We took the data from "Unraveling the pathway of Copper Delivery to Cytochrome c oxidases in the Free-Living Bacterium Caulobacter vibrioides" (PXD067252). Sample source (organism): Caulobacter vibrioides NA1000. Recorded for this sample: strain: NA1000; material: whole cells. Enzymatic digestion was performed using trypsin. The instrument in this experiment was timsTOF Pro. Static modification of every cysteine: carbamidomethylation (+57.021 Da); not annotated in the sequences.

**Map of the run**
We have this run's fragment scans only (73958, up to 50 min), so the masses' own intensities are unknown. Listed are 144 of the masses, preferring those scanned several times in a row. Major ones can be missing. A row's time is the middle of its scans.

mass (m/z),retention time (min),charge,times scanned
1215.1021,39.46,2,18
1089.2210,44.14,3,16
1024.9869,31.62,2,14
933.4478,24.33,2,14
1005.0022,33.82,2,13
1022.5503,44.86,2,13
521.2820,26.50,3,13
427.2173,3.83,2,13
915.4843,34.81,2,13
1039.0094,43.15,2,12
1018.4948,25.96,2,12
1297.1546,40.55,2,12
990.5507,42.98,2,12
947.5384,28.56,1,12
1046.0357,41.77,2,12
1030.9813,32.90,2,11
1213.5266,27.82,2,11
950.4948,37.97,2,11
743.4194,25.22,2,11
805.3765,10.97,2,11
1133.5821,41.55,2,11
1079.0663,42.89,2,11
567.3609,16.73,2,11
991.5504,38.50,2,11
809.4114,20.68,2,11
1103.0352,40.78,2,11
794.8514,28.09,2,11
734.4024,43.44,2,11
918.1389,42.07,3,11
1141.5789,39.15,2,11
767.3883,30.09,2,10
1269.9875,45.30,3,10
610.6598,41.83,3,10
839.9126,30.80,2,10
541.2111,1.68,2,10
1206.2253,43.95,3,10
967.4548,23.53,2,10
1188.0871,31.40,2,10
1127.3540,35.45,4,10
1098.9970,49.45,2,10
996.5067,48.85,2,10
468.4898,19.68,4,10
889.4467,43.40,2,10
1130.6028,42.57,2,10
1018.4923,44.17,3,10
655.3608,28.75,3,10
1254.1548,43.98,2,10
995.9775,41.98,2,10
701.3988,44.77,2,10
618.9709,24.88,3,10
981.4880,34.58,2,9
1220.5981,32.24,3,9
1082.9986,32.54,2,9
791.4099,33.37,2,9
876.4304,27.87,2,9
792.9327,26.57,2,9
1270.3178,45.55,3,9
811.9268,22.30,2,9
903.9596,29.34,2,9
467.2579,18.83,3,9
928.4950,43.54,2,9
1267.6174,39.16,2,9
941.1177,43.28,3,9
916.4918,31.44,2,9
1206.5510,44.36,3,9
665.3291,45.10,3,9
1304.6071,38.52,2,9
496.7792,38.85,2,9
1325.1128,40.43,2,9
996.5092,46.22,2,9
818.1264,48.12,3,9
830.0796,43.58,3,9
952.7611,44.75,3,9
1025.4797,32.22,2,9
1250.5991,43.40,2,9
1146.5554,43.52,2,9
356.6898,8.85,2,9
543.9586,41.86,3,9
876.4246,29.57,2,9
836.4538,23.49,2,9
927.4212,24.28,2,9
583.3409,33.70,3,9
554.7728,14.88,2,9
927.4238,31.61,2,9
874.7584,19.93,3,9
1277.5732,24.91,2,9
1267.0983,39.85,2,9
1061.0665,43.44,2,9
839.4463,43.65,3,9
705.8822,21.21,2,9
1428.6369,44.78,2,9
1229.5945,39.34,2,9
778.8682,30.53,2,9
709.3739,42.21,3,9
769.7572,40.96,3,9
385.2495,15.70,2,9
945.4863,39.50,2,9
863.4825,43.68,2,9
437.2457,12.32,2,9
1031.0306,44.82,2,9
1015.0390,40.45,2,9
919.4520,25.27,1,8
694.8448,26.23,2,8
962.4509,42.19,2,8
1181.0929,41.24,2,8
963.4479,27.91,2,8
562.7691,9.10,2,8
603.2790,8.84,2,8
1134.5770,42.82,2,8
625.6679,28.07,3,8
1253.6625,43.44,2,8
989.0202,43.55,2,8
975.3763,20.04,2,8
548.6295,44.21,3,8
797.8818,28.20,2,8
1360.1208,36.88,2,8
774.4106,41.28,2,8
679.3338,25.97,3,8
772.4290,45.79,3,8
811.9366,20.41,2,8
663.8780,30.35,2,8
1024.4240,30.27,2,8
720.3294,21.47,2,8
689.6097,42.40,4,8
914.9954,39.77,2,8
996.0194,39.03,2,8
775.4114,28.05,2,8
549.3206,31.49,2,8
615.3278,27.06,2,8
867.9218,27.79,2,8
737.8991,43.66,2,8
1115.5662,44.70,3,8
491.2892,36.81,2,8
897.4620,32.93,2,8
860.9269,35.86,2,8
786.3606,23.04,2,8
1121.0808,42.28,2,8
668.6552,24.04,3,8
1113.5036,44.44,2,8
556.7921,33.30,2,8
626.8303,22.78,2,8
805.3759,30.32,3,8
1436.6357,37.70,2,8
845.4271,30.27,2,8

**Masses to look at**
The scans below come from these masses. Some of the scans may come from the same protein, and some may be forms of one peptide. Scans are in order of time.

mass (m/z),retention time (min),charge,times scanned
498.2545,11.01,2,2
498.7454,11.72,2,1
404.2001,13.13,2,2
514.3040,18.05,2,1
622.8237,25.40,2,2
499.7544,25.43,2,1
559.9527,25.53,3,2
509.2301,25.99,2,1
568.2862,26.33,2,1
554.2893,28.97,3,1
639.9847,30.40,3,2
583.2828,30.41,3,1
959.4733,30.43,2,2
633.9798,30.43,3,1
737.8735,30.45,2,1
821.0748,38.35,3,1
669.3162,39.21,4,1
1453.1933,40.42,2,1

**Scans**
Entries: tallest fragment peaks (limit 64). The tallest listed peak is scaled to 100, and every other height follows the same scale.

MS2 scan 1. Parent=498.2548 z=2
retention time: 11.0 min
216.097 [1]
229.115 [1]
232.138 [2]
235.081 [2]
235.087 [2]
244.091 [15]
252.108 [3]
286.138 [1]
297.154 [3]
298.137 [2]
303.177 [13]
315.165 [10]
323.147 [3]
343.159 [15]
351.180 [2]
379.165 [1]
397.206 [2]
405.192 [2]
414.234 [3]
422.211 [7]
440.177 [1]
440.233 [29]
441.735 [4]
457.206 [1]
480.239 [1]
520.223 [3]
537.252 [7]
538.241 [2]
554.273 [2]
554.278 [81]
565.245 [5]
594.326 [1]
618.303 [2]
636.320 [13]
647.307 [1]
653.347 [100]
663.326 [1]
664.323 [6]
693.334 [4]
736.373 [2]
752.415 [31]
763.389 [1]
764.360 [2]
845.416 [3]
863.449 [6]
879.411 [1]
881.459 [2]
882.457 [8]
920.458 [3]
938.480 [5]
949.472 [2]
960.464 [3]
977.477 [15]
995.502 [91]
Marked peaks: 653.347 is y6 | 995.502 is prec | 554.278 is y5 | 752.415 is y7 | 440.233 is y4 | 343.159 is b4 | 244.091 is b3 | 303.177 is y3 | 636.320 is y6-NH3 | 315.165 is a4 | 537.252 is y5-NH3 | 422.211 is int. VNHA | 863.449 is y8-H2O | 938.480 is y9 | 693.334 is b7 | 920.458 is y9-H2O | 252.108 is int. NH | 323.147 is int. NHA | 232.138 is y2 | 881.459 is y8 | 764.360 is b8 | 736.373 is a8 | 286.138 is int. GEV | 216.097 is a3
Proposed peptide: GGEVVNHAGR
Assignment confidence: high
Source protein: Dihydroorotase (CCNA_00392, A0A0H3C5S1)

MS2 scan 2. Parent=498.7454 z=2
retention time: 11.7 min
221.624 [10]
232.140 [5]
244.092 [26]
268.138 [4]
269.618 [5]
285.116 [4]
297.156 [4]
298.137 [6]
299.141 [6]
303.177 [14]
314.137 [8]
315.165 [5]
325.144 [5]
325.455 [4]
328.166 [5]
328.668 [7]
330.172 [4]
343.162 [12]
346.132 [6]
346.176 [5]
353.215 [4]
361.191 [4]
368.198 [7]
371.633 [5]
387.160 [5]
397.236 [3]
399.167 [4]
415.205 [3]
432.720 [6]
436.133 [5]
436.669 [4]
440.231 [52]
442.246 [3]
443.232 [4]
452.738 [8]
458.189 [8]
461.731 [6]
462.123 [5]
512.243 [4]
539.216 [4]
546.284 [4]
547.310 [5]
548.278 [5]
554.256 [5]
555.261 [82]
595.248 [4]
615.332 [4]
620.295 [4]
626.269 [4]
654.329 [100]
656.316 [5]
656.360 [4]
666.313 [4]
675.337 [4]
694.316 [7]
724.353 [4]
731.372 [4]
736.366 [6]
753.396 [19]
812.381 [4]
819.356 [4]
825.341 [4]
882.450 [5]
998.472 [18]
Against scan 1, this peptide measures about 0.98 Da heavier. Recurring here: scan 1's b3, b4, y2, y3 and y4. Shifted by that mass: scan 1's b7 to 694.316, y5 to 555.261, y6 to 654.329, y7 to 753.396, y8 to 882.450.
Marked peaks: 654.329 is y6 | 555.261 is y5 | 440.231 is y4 | 244.092 is b3 | 753.396 is y7 | 303.177 is y3 | 343.162 is b4 | 694.316 is b7 | 432.720 is y8-H2O 2+ | 736.366 is y7-NH3 | 232.140 is y2 | 882.450 is y8 | 315.165 is a4 | 269.618 is y5-NH3 2+
Proposed peptide: GGEVVN[+0.9840]HAGR
Assignment confidence: high
Source protein: Dihydroorotase (CCNA_00392, A0A0H3C5S1)

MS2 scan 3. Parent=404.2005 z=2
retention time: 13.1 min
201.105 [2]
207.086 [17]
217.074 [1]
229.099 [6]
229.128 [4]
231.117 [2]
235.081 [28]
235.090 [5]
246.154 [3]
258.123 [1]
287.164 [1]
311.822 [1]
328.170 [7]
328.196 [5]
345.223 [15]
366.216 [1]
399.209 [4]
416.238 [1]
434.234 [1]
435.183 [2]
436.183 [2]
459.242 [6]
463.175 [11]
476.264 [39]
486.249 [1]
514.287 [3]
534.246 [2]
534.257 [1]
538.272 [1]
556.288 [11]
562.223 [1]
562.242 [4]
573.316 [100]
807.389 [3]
Marked peaks: nothing assigned
Proposed peptide: unassigned

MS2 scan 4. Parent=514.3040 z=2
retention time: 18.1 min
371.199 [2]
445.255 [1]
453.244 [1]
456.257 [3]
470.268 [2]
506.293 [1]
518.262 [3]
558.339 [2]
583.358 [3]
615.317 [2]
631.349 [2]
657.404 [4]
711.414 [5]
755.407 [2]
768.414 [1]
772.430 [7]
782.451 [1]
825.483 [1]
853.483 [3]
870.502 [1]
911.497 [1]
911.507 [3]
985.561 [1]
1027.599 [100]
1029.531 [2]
Marked peaks: 1027.599 is prec | 772.430 is y7 | 711.414 is b6 | 657.404 is y6 | 911.507 is y8-NH3 | 853.483 is b8 | 583.358 is b5 | 456.257 is y8-NH3 2+ | 558.339 is y5 | 371.199 is b3 | 470.268 is b4 | 755.407 is y7-NH3 | 782.451 is b7 | 445.255 is y4 | 453.244 is b4-NH3
Proposed peptide: VRDVIQAAR
Assignment confidence: high
Source protein: 4-hydroxy-3-methylbut-2-en-1-yl diphosphate synthase (flavodoxin) (ispG, Q9A9W0)

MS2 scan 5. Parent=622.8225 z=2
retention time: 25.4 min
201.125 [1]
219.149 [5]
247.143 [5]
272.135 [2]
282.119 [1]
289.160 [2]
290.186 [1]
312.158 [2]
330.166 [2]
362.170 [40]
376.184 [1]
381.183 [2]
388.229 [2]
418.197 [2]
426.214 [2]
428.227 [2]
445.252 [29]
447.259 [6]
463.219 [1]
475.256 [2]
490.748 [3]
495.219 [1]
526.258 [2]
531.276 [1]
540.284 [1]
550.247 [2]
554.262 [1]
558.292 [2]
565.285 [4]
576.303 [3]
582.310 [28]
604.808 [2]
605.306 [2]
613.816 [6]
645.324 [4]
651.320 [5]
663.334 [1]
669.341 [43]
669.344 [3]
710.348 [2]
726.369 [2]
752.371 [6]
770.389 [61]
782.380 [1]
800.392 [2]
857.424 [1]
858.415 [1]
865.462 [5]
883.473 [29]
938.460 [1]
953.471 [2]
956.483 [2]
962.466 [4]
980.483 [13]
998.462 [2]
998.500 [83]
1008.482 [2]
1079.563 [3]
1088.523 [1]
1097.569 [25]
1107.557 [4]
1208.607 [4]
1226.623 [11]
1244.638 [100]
Marked peaks: 1244.638 is prec | 998.500 is y9 | 770.389 is y7 | 362.170 is b3 | 883.473 is y8 | 445.252 is y4 | 582.310 is y5 | 1097.569 is y10 | 980.483 is y9-H2O | 447.259 is a4 | 613.816 is prec-H2O 2+ | 219.149 is a2 | 865.462 is y8-H2O | 247.143 is b2 | 565.285 is y5-NH3 | 645.324 is b6-H2O | 490.748 is y9-H2O 2+ | 576.303 is b5 | 669.344 is y6 | 1079.563 is y10-H2O | 428.227 is y4-NH3 | 800.392 is b7 | 475.256 is b4 | 558.292 is b5-H2O | 956.483 is b9 | 330.166 is int. DLT | 289.160 is y2 | 272.135 is y2-NH3 | 388.229 is y3 | 663.334 is b6 | 782.380 is b7-H2O | 540.284 is y10-H2O 2+ | 282.119 is int. SHG
Proposed peptide: FVDLTSHGVNR
Assignment confidence: high
Source protein: Dihydroorotase (CCNA_00392, A0A0H3C5S1)

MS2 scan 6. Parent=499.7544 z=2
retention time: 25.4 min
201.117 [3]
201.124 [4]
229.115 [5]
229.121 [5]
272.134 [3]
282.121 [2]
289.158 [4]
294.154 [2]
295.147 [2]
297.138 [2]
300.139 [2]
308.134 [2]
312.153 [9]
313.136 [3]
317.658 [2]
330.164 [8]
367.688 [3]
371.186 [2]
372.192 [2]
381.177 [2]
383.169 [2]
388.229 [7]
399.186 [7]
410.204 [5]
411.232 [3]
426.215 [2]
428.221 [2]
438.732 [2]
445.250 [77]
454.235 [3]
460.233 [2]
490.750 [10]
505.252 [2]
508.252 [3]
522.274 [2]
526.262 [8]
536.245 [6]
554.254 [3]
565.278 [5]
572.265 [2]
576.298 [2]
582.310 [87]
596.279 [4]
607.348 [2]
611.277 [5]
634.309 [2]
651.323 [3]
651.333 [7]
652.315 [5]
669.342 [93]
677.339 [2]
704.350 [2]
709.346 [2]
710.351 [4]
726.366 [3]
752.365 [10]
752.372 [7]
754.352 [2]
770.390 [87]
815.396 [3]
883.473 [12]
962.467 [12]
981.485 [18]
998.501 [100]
Relative to scan 5, the neutral mass is about 246.14 Da lighter. The peaks in common include scan 5's y2, y3, y4, y5, y6, y7 and y8. Shifted by that mass: that scan's b4 to 229.121 (b2 here), b5 to 330.164 (b3 here), b7 to 554.254 (b5 here), b9 to 710.351 (b7 here).
Marked peaks: 998.501 is prec | 669.342 is y6 | 582.310 is y5 | 770.390 is y7 | 445.250 is y4 | 883.473 is y8 | 490.750 is prec-H2O 2+ | 312.153 is b3-H2O | 330.164 is b3 | 526.262 is a5 | 399.186 is b4-H2O | 752.372 is y7-H2O | 651.333 is y6-H2O | 388.229 is y3 | 536.245 is b5-H2O | 565.278 is y5-NH3 | 611.277 is b6 | 229.121 is b2 | 652.315 is y6-NH3 | 201.124 is a2 | 710.351 is b7 | 289.158 is y2 | 272.134 is y2-NH3 | 554.254 is b5 | 297.138 is b6-H2O 2+ | 294.154 is int. HGV | 383.169 is int. TSHG | 428.221 is y4-NH3 | 282.121 is int. SHG
Proposed peptide: DLTSHGVNR
Assignment confidence: high
Source protein: Dihydroorotase (CCNA_00392, A0A0H3C5S1)

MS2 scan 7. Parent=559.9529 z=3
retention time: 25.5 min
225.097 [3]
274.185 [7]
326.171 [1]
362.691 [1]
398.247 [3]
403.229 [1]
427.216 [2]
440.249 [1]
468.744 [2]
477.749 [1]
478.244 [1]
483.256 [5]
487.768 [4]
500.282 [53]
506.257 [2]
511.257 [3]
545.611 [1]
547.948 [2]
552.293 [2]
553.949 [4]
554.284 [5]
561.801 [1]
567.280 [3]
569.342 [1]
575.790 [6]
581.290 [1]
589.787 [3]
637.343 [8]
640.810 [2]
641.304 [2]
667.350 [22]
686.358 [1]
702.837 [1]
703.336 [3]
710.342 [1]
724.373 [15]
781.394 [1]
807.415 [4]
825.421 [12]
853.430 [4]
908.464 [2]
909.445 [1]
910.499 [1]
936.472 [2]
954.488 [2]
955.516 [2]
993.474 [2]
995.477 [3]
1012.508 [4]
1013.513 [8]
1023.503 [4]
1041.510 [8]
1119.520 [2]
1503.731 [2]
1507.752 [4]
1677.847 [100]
Marked peaks: 1677.847 is prec | 500.282 is y4 | 667.350 is b7 | 724.373 is y6 | 825.421 is y7 | 1013.513 is a10 | 1041.510 is b10 | 637.343 is y5 | 274.185 is y2 | 483.256 is y4-NH3 | 554.284 is prec-NH3 3+ | 853.430 is b8 | 553.949 is prec-H2O 3+ | 807.415 is y7-H2O | 1507.752 is y13 | 1023.503 is b10-H2O | 589.787 is b11 2+ | 398.247 is b4 | 225.097 is int. SH | 993.474 is y8-H2O | 506.257 is y8 2+ | 936.472 is b9-H2O | 427.216 is b8 2+ | 640.810 is y11 2+ | 468.744 is b9-H2O 2+ | 954.488 is b9 | 1503.731 is b14 | 702.837 is b13 2+ | 710.342 is y12-NH3 2+ | 362.691 is y6 2+ | 403.229 is y3 | 477.749 is b9 2+ | 326.171 is int. PEV
Proposed peptide: GLARPGDWTSHPEVR
Assignment confidence: high
Source protein: Dihydroorotase (CCNA_00392, A0A0H3C5S1)

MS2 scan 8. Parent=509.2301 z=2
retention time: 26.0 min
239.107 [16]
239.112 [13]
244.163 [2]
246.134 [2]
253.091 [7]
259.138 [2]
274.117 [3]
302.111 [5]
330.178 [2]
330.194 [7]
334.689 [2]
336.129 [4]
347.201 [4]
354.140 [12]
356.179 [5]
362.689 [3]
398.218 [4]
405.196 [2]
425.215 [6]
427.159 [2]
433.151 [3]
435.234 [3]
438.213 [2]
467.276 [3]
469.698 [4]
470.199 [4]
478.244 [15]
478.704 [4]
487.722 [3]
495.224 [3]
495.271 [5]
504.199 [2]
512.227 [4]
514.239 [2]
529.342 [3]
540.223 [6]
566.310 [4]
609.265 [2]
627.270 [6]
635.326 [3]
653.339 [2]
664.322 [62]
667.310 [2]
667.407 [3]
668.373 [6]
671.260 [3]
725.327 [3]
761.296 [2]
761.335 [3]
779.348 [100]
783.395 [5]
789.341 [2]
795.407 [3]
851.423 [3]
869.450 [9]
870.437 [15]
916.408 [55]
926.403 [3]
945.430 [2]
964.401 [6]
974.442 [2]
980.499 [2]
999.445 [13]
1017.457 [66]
Marked peaks: 779.348 is y6 | 1017.457 is prec | 664.322 is y5 | 916.408 is y7 | 478.244 is y4 | 239.112 is b2 | 354.140 is b3 | 253.091 is int. HD | 540.223 is b4 | 302.111 is int. DW | 512.227 is a4 | 336.129 is b5 2+ | 347.201 is y3 | 671.260 is b5 | 274.117 is int. DW-CO | 433.151 is int. DWM | 761.335 is y6-H2O | 259.138 is y2-NH3 | 330.178 is y3-NH3
Proposed peptide: THDWMATR
Assignment confidence: high
Source protein: Dihydroorotase (CCNA_00392, A0A0H3C5S1)

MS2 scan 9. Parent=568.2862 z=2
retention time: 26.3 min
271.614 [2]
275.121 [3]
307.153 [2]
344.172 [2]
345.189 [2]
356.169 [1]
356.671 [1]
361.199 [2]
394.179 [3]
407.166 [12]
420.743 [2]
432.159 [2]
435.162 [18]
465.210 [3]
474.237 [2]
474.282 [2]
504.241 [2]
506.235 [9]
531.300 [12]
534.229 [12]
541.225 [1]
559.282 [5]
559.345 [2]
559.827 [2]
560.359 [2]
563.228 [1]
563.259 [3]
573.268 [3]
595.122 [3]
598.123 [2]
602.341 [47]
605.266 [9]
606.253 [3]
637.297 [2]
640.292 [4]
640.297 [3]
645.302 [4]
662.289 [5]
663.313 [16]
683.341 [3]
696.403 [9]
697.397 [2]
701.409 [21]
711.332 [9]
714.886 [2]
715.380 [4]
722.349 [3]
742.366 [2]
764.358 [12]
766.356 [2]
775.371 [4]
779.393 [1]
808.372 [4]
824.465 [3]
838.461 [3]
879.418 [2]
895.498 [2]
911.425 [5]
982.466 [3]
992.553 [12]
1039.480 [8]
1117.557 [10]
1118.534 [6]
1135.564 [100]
Marked peaks: 1135.564 is prec | 602.341 is y5 | 701.409 is y6 | 435.162 is b4 | 531.300 is y4 | 534.229 is b5 | 407.166 is a4 | 506.235 is a5 | 605.266 is b6 | 662.289 is b7 | 559.282 is prec-H2O 2+ | 775.371 is b8 | 838.461 is y7 | 344.172 is y2-NH3 | 361.199 is y2 | 474.282 is y3
Proposed peptide: [-18.0106]-EADHVAGIWR
Assignment confidence: medium
Source protein: Dihydroorotase (CCNA_00392, A0A0H3C5S1), if the peptide is right

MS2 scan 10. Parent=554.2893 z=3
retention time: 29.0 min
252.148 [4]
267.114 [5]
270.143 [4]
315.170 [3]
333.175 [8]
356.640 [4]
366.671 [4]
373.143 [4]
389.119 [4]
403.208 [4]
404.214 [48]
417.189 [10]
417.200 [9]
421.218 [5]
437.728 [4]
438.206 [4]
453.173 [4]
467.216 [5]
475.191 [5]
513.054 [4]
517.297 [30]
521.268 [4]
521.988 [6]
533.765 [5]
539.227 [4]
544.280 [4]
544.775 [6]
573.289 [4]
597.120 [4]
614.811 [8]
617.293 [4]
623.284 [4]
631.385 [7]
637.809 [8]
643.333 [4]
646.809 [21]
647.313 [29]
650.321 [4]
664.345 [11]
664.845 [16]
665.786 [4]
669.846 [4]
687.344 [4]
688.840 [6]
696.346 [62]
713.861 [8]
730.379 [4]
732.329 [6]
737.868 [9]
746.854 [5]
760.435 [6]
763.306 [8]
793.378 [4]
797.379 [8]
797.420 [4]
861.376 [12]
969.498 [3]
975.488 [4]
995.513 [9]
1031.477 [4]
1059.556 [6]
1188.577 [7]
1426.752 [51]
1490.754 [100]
Marked peaks: 1490.754 is y13 | 696.346 is y12 2+ | 1426.752 is y13-CH4SO | 404.214 is y4 | 517.297 is y5 | 647.313 is y11 2+ 13C | 646.809 is y11 2+ | 664.845 is b12 2+ | 664.345 is y12-CH4SO 2+ | 333.175 is y3 | 614.811 is y11-CH4SO 2+ | 637.809 is y11-H2O 2+ | 687.344 is y12-H2O 2+ | 403.208 is int. VM[+15.9949]R | 437.728 is y8 2+ | 573.289 is y10 2+ | 1031.477 is b9 | 315.170 is y3-H2O
Proposed peptide: GIVVM[+15.9949]RDDEIIAEGK
Assignment confidence: high
Source protein: Dihydroorotase (CCNA_00392, A0A0H3C5S1)

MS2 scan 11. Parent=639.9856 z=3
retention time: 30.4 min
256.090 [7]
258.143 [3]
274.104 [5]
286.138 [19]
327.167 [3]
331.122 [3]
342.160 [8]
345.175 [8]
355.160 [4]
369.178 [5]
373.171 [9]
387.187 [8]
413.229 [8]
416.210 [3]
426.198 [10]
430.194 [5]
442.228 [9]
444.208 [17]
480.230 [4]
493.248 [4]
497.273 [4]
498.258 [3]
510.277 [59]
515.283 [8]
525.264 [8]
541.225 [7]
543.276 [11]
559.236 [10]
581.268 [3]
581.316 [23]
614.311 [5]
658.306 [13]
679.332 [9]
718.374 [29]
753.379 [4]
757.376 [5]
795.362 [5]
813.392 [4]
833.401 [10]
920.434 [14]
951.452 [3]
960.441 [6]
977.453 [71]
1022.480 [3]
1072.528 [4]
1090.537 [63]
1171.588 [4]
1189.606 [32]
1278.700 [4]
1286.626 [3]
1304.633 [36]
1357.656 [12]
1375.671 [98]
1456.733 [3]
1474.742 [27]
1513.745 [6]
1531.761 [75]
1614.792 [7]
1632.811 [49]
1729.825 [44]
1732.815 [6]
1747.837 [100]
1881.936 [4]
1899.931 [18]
Marked peaks: 1747.837 is y17 | 1375.671 is y13 | 1531.761 is y15 | 977.453 is y9 | 1090.537 is y10 | 510.277 is y4 | 1632.811 is y16 | 1729.825 is y17-H2O | 1304.633 is y12 | 1189.606 is y11 | 718.374 is y6 | 1474.742 is y14 | 581.316 is y5 | 286.138 is b3 | 444.208 is b5 | 920.434 is y8 | 1357.656 is y13-H2O | 543.276 is b6 | 426.198 is b5-H2O | 833.401 is y7 | 373.171 is int. DTGV | 679.332 is y13-H2O 2+ | 515.283 is a6 | 387.187 is b4 | 413.229 is y3 | 525.264 is b6-H2O | 256.090 is int. DTG-H2O | 1614.792 is y16-H2O | 1513.745 is y15-H2O | 757.376 is y15-H2O 2+ | 274.104 is int. DTG | 614.311 is b7 | 369.178 is b4-H2O | 493.248 is y4-NH3 | 480.230 is y9-H2O 2+ | 1171.588 is y11-H2O | 1072.528 is y10-H2O | 416.210 is a5 | 1286.626 is y12-H2O | 258.143 is a3 | 1456.733 is y14-H2O
Proposed peptide: GIDTGVADVIGSDHAPHTR
Assignment confidence: high
Source protein: Dihydroorotase (CCNA_00392, A0A0H3C5S1)

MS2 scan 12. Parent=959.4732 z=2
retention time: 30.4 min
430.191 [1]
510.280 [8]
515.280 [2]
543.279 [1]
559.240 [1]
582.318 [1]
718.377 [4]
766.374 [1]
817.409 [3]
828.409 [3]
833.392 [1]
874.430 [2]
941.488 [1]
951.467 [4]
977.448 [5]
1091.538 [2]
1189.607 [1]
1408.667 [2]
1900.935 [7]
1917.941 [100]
Same neutral mass as scan 11, at another charge and at about the same time. Shared peaks include scan 11's b6, y4, y6, y7, y9 and y11.
Marked peaks: 1917.941 is prec | 510.280 is y4 | 977.448 is y9 | 718.377 is y6 | 828.409 is b9 | 515.280 is a6 | 874.430 is y17 2+ | 1408.667 is b15 | 941.488 is b10 | 833.392 is y7 | 1189.607 is y11 | 543.279 is b6 | 766.374 is y15 2+
Proposed peptide: GIDTGVADVIGSDHAPHTR
Assignment confidence: high
Source protein: Dihydroorotase (CCNA_00392, A0A0H3C5S1)

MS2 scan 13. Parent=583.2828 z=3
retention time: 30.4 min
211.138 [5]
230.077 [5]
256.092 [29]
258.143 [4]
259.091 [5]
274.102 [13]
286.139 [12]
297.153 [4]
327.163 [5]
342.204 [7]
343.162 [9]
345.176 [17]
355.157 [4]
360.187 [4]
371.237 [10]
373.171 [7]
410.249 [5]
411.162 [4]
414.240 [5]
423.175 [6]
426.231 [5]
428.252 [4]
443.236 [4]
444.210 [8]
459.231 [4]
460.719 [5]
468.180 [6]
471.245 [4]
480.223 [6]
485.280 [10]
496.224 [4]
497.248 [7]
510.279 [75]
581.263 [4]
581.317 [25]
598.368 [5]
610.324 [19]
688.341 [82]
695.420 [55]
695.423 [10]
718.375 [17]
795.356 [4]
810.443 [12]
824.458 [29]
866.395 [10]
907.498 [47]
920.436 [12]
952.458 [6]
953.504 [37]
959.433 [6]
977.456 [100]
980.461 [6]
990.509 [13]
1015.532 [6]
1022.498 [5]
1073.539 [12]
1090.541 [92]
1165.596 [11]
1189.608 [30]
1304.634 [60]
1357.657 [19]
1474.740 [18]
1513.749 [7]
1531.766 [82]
Compared with scan 12, the neutral mass is about 170.11 Da lighter. The peaks in common include that scan's y4, y6, y9 and y11. Shifted by that mass: that scan's b6 to 373.171 (b4 here).
Marked peaks: 977.456 is y9 | 1090.541 is y10 | 1531.766 is y15 | 688.341 is y13 2+ | 510.279 is y4 | 1304.634 is y12 | 1189.608 is y11 | 256.092 is b3-H2O | 581.317 is y5 | 1357.657 is y13-H2O | 1474.740 is y14 | 718.375 is y6 | 345.176 is a4 | 274.102 is b3 | 286.139 is int. VAD | 920.436 is y8 | 343.162 is int. GVAD | 444.210 is b5 | 373.171 is b4 | 1513.749 is y15-H2O | 480.223 is y9-H2O 2+ | 460.719 is y8 2+ | 258.143 is int. TGV | 411.162 is int. SDHA | 355.157 is b4-H2O
Proposed peptide: DTGVADVIGSDHAPHTR
Assignment confidence: high
Source protein: Dihydroorotase (CCNA_00392, A0A0H3C5S1)

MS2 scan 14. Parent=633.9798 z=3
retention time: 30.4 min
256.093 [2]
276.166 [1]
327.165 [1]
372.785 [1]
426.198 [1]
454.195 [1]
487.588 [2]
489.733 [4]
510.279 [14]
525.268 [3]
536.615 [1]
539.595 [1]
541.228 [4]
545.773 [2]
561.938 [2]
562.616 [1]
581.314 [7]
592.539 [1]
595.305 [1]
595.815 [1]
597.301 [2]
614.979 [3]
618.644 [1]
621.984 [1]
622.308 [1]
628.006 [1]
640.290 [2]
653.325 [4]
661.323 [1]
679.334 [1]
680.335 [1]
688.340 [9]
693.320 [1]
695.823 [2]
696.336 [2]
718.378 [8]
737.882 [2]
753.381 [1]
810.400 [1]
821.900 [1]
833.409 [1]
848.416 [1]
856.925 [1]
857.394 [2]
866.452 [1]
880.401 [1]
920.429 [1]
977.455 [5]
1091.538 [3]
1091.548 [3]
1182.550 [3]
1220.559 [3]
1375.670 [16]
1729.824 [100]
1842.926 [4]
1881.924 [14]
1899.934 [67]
Compared with scan 12, the neutral mass is about 18.01 Da lighter. Recurring here: scan 12's y4, y6, y7 and y9. Shifted by that mass: that scan's b6 to 525.268, b9 to 810.400.
Marked peaks: 1729.824 is y17 | 1899.934 is prec | 1375.670 is y13 | 510.279 is y4 | 688.340 is y13 2+ | 718.378 is y6 | 581.314 is y5 | 977.455 is y9 | 1842.926 is y18 | 525.268 is b6 | 1182.550 is b13 | 614.979 is y18 3+ | 545.773 is y10 2+ | 695.823 is b15 2+ | 256.093 is int. DT[-18.0106]G | 737.882 is y14 2+ | 833.409 is y7 | 426.198 is b5 | 693.320 is b8-H2O | 810.400 is b9 | 595.305 is y11 2+ | 276.166 is y2 | 679.334 is y13-H2O 2+ | 920.429 is y8
Proposed peptide: GIDT[-18.0106]GVADVIGSDHAPHTR
Assignment confidence: low
Other candidates: GID[-18.0106]TGVADVIGSDHAPHTR (very low)
Source protein: Dihydroorotase (CCNA_00392, A0A0H3C5S1)

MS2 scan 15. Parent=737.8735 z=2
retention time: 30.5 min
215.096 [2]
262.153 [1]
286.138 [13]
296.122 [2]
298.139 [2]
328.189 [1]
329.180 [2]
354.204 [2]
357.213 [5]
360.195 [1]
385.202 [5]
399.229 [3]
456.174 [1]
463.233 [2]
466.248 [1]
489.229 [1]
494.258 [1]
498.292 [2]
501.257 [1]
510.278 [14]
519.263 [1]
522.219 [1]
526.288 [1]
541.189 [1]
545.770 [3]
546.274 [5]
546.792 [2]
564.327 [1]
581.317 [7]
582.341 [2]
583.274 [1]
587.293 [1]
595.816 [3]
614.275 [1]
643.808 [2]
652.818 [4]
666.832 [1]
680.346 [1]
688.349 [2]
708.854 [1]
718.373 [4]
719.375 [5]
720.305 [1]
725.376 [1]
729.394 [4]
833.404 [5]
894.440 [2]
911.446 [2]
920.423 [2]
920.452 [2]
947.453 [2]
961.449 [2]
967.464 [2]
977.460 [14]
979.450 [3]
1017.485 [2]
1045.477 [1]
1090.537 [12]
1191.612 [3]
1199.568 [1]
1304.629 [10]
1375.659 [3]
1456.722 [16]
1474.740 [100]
Compared with scan 13, this peptide measures about 273.09 Da lighter. Recurring here: that scan's y4, y5, y6, y8, y9, y10, y12 and y13 2+.
Marked peaks: 1474.740 is prec | 977.460 is y9 | 510.278 is y4 | 286.138 is b3 | 1090.537 is y10 | 1304.629 is y12 | 581.317 is y5 | 357.213 is a4 | 833.404 is y7 | 385.202 is b4 | 718.373 is y6 | 652.818 is y12 2+ | 545.770 is y10 2+ | 1375.659 is y13 | 643.808 is y12-H2O 2+ | 688.349 is y13 2+ | 920.423 is y8 | 498.292 is b5 | 894.440 is b9 | 947.453 is b10-H2O | 1199.568 is b12 | 489.229 is y9 2+
Proposed peptide: VADVIGSDHAPHTR
Assignment confidence: high
Source protein: Dihydroorotase (CCNA_00392, A0A0H3C5S1)

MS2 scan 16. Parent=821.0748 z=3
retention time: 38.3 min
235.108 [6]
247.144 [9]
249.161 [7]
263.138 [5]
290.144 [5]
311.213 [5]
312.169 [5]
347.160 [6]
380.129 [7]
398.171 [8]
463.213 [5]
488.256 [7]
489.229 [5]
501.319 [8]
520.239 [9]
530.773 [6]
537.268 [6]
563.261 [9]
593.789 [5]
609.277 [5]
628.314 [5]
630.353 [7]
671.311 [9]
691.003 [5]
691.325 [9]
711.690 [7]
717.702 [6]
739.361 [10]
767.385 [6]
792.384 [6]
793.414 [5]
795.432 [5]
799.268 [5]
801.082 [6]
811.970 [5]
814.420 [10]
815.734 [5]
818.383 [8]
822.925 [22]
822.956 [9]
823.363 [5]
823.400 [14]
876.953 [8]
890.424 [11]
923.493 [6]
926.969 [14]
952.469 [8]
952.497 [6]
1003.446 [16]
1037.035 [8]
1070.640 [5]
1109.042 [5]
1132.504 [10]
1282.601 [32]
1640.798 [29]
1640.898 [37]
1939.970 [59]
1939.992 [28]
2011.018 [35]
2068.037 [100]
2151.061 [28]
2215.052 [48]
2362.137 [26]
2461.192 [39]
Marked peaks: 2068.037 is y20 | 1939.970 is y18 | 2215.052 is y21 | 2461.192 is prec | 2011.018 is y19 | 1282.601 is y11 | 2151.061 is y21-CH4SO | 2362.137 is y22 | 926.969 is y17 2+ | 739.361 is y13-NH3 2+ | 247.144 is b2 | 691.325 is y12 2+ | 501.319 is y4 | 630.353 is y5 | 795.432 is y14-H2O 2+ | 609.277 is b6
Proposed peptide: VFM[+15.9949]GASTGSLLVHDDEGVENVLR
Assignment confidence: fairly high
Source protein: Dihydroorotase (CCNA_00392, A0A0H3C5S1)

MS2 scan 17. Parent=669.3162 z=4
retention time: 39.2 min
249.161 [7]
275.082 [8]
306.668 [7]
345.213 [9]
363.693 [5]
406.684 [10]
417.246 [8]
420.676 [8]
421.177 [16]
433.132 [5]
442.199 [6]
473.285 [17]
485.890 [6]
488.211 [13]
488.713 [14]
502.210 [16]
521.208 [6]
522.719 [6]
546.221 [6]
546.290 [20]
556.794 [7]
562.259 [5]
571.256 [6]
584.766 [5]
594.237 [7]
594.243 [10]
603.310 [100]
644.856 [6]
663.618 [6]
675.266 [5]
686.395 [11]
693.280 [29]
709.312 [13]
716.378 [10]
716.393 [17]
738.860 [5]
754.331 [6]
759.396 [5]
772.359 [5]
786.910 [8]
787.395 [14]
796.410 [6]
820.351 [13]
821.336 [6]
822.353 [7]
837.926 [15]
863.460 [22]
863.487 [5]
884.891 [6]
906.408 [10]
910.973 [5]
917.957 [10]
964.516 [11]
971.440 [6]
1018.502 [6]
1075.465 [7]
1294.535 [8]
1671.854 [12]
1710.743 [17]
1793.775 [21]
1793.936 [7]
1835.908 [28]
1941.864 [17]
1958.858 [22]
Marked peaks: 603.310 is y5 | 693.280 is b6 | 1958.858 is b18 | 863.460 is y7 | 1793.775 is b17-H2O | 546.290 is y4 | 716.393 is y6 | 1710.743 is b16 | 502.210 is b8 2+ | 820.351 is b15 2+ | 1671.854 is y16 | 964.516 is y8 | 917.957 is y17 2+ | 906.408 is b17 2+ | 417.246 is y3 | 420.676 is b7 2+ | 754.331 is b14-H2O 2+ | 571.256 is b10-H2O 2+ | 675.266 is b6-H2O
Proposed peptide: MHTDHAFYVGGTHANATFLGELER
Assignment confidence: fairly high
Source protein: Dihydroorotase (CCNA_00392, A0A0H3C5S1)

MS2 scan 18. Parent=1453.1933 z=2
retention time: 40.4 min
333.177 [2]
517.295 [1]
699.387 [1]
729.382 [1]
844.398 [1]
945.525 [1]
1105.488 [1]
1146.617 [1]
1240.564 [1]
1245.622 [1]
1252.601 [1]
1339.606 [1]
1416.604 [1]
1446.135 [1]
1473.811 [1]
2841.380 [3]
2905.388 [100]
Marked peaks: 2905.388 is prec | 333.177 is y3 | 517.295 is y5 | 729.382 is y7 | 844.398 is y8
Proposed peptide: GAALGGVTAVFEM[+15.9949]PNTEPTTTDPDALADK
Assignment confidence: low
Source protein: Dihydroorotase (CCNA_00392, A0A0H3C5S1), if the peptide is right

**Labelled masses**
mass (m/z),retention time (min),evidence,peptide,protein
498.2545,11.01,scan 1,GGEVVNHAGR,Dihydroorotase (A0A0H3C5S1)
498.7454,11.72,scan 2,GGEVVN[+0.9840]HAGR,Dihydroorotase (A0A0H3C5S1)
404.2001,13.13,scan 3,unknown,-
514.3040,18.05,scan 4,VRDVIQAAR,ispG
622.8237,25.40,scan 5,FVDLTSHGVNR,Dihydroorotase (A0A0H3C5S1)
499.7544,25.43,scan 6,DLTSHGVNR,Dihydroorotase (A0A0H3C5S1)
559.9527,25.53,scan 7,GLARPGDWTSHPEVR,Dihydroorotase (A0A0H3C5S1)
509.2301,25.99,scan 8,THDWMATR,Dihydroorotase (A0A0H3C5S1)
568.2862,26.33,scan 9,[-18.0106]-EADHVAGIWR (uncertain),"Dihydroorotase (A0A0H3C5S1), if the peptide is right"
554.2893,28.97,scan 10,GIVVM[+15.9949]RDDEIIAEGK,Dihydroorotase (A0A0H3C5S1)
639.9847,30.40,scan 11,GIDTGVADVIGSDHAPHTR,Dihydroorotase (A0A0H3C5S1)
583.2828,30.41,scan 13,DTGVADVIGSDHAPHTR,Dihydroorotase (A0A0H3C5S1)
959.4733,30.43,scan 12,GIDTGVADVIGSDHAPHTR,Dihydroorotase (A0A0H3C5S1)
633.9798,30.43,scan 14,GIDT[-18.0106]GVADVIGSDHAPHTR (site uncertain),Dihydroorotase (A0A0H3C5S1)
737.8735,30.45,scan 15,VADVIGSDHAPHTR,Dihydroorotase (A0A0H3C5S1)
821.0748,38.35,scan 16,VFM[+15.9949]GASTGSLLVHDDEGVENVLR,Dihydroorotase (A0A0H3C5S1)
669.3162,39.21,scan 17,MHTDHAFYVGGTHANATFLGELER,Dihydroorotase (A0A0H3C5S1)
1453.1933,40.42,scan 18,GAALGGVTAVFEM[+15.9949]PNTEPTTTDPDALADK (uncertain),"Dihydroorotase (A0A0H3C5S1), if the peptide is right"

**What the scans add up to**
- Scans 1, 2, 5, 6, 7, 8, 10, 11, 12, 13, 14, 15, 16 and 17: 11 peptides of Dihydroorotase (CCNA_00392, A0A0H3C5S1). These scans cover residues 11-20, 118-141, 150-172, 193-207, 293-311, 349-359, 389-396 and 418-432 of its 444 residues. Scans 9 and 18 may belong here too.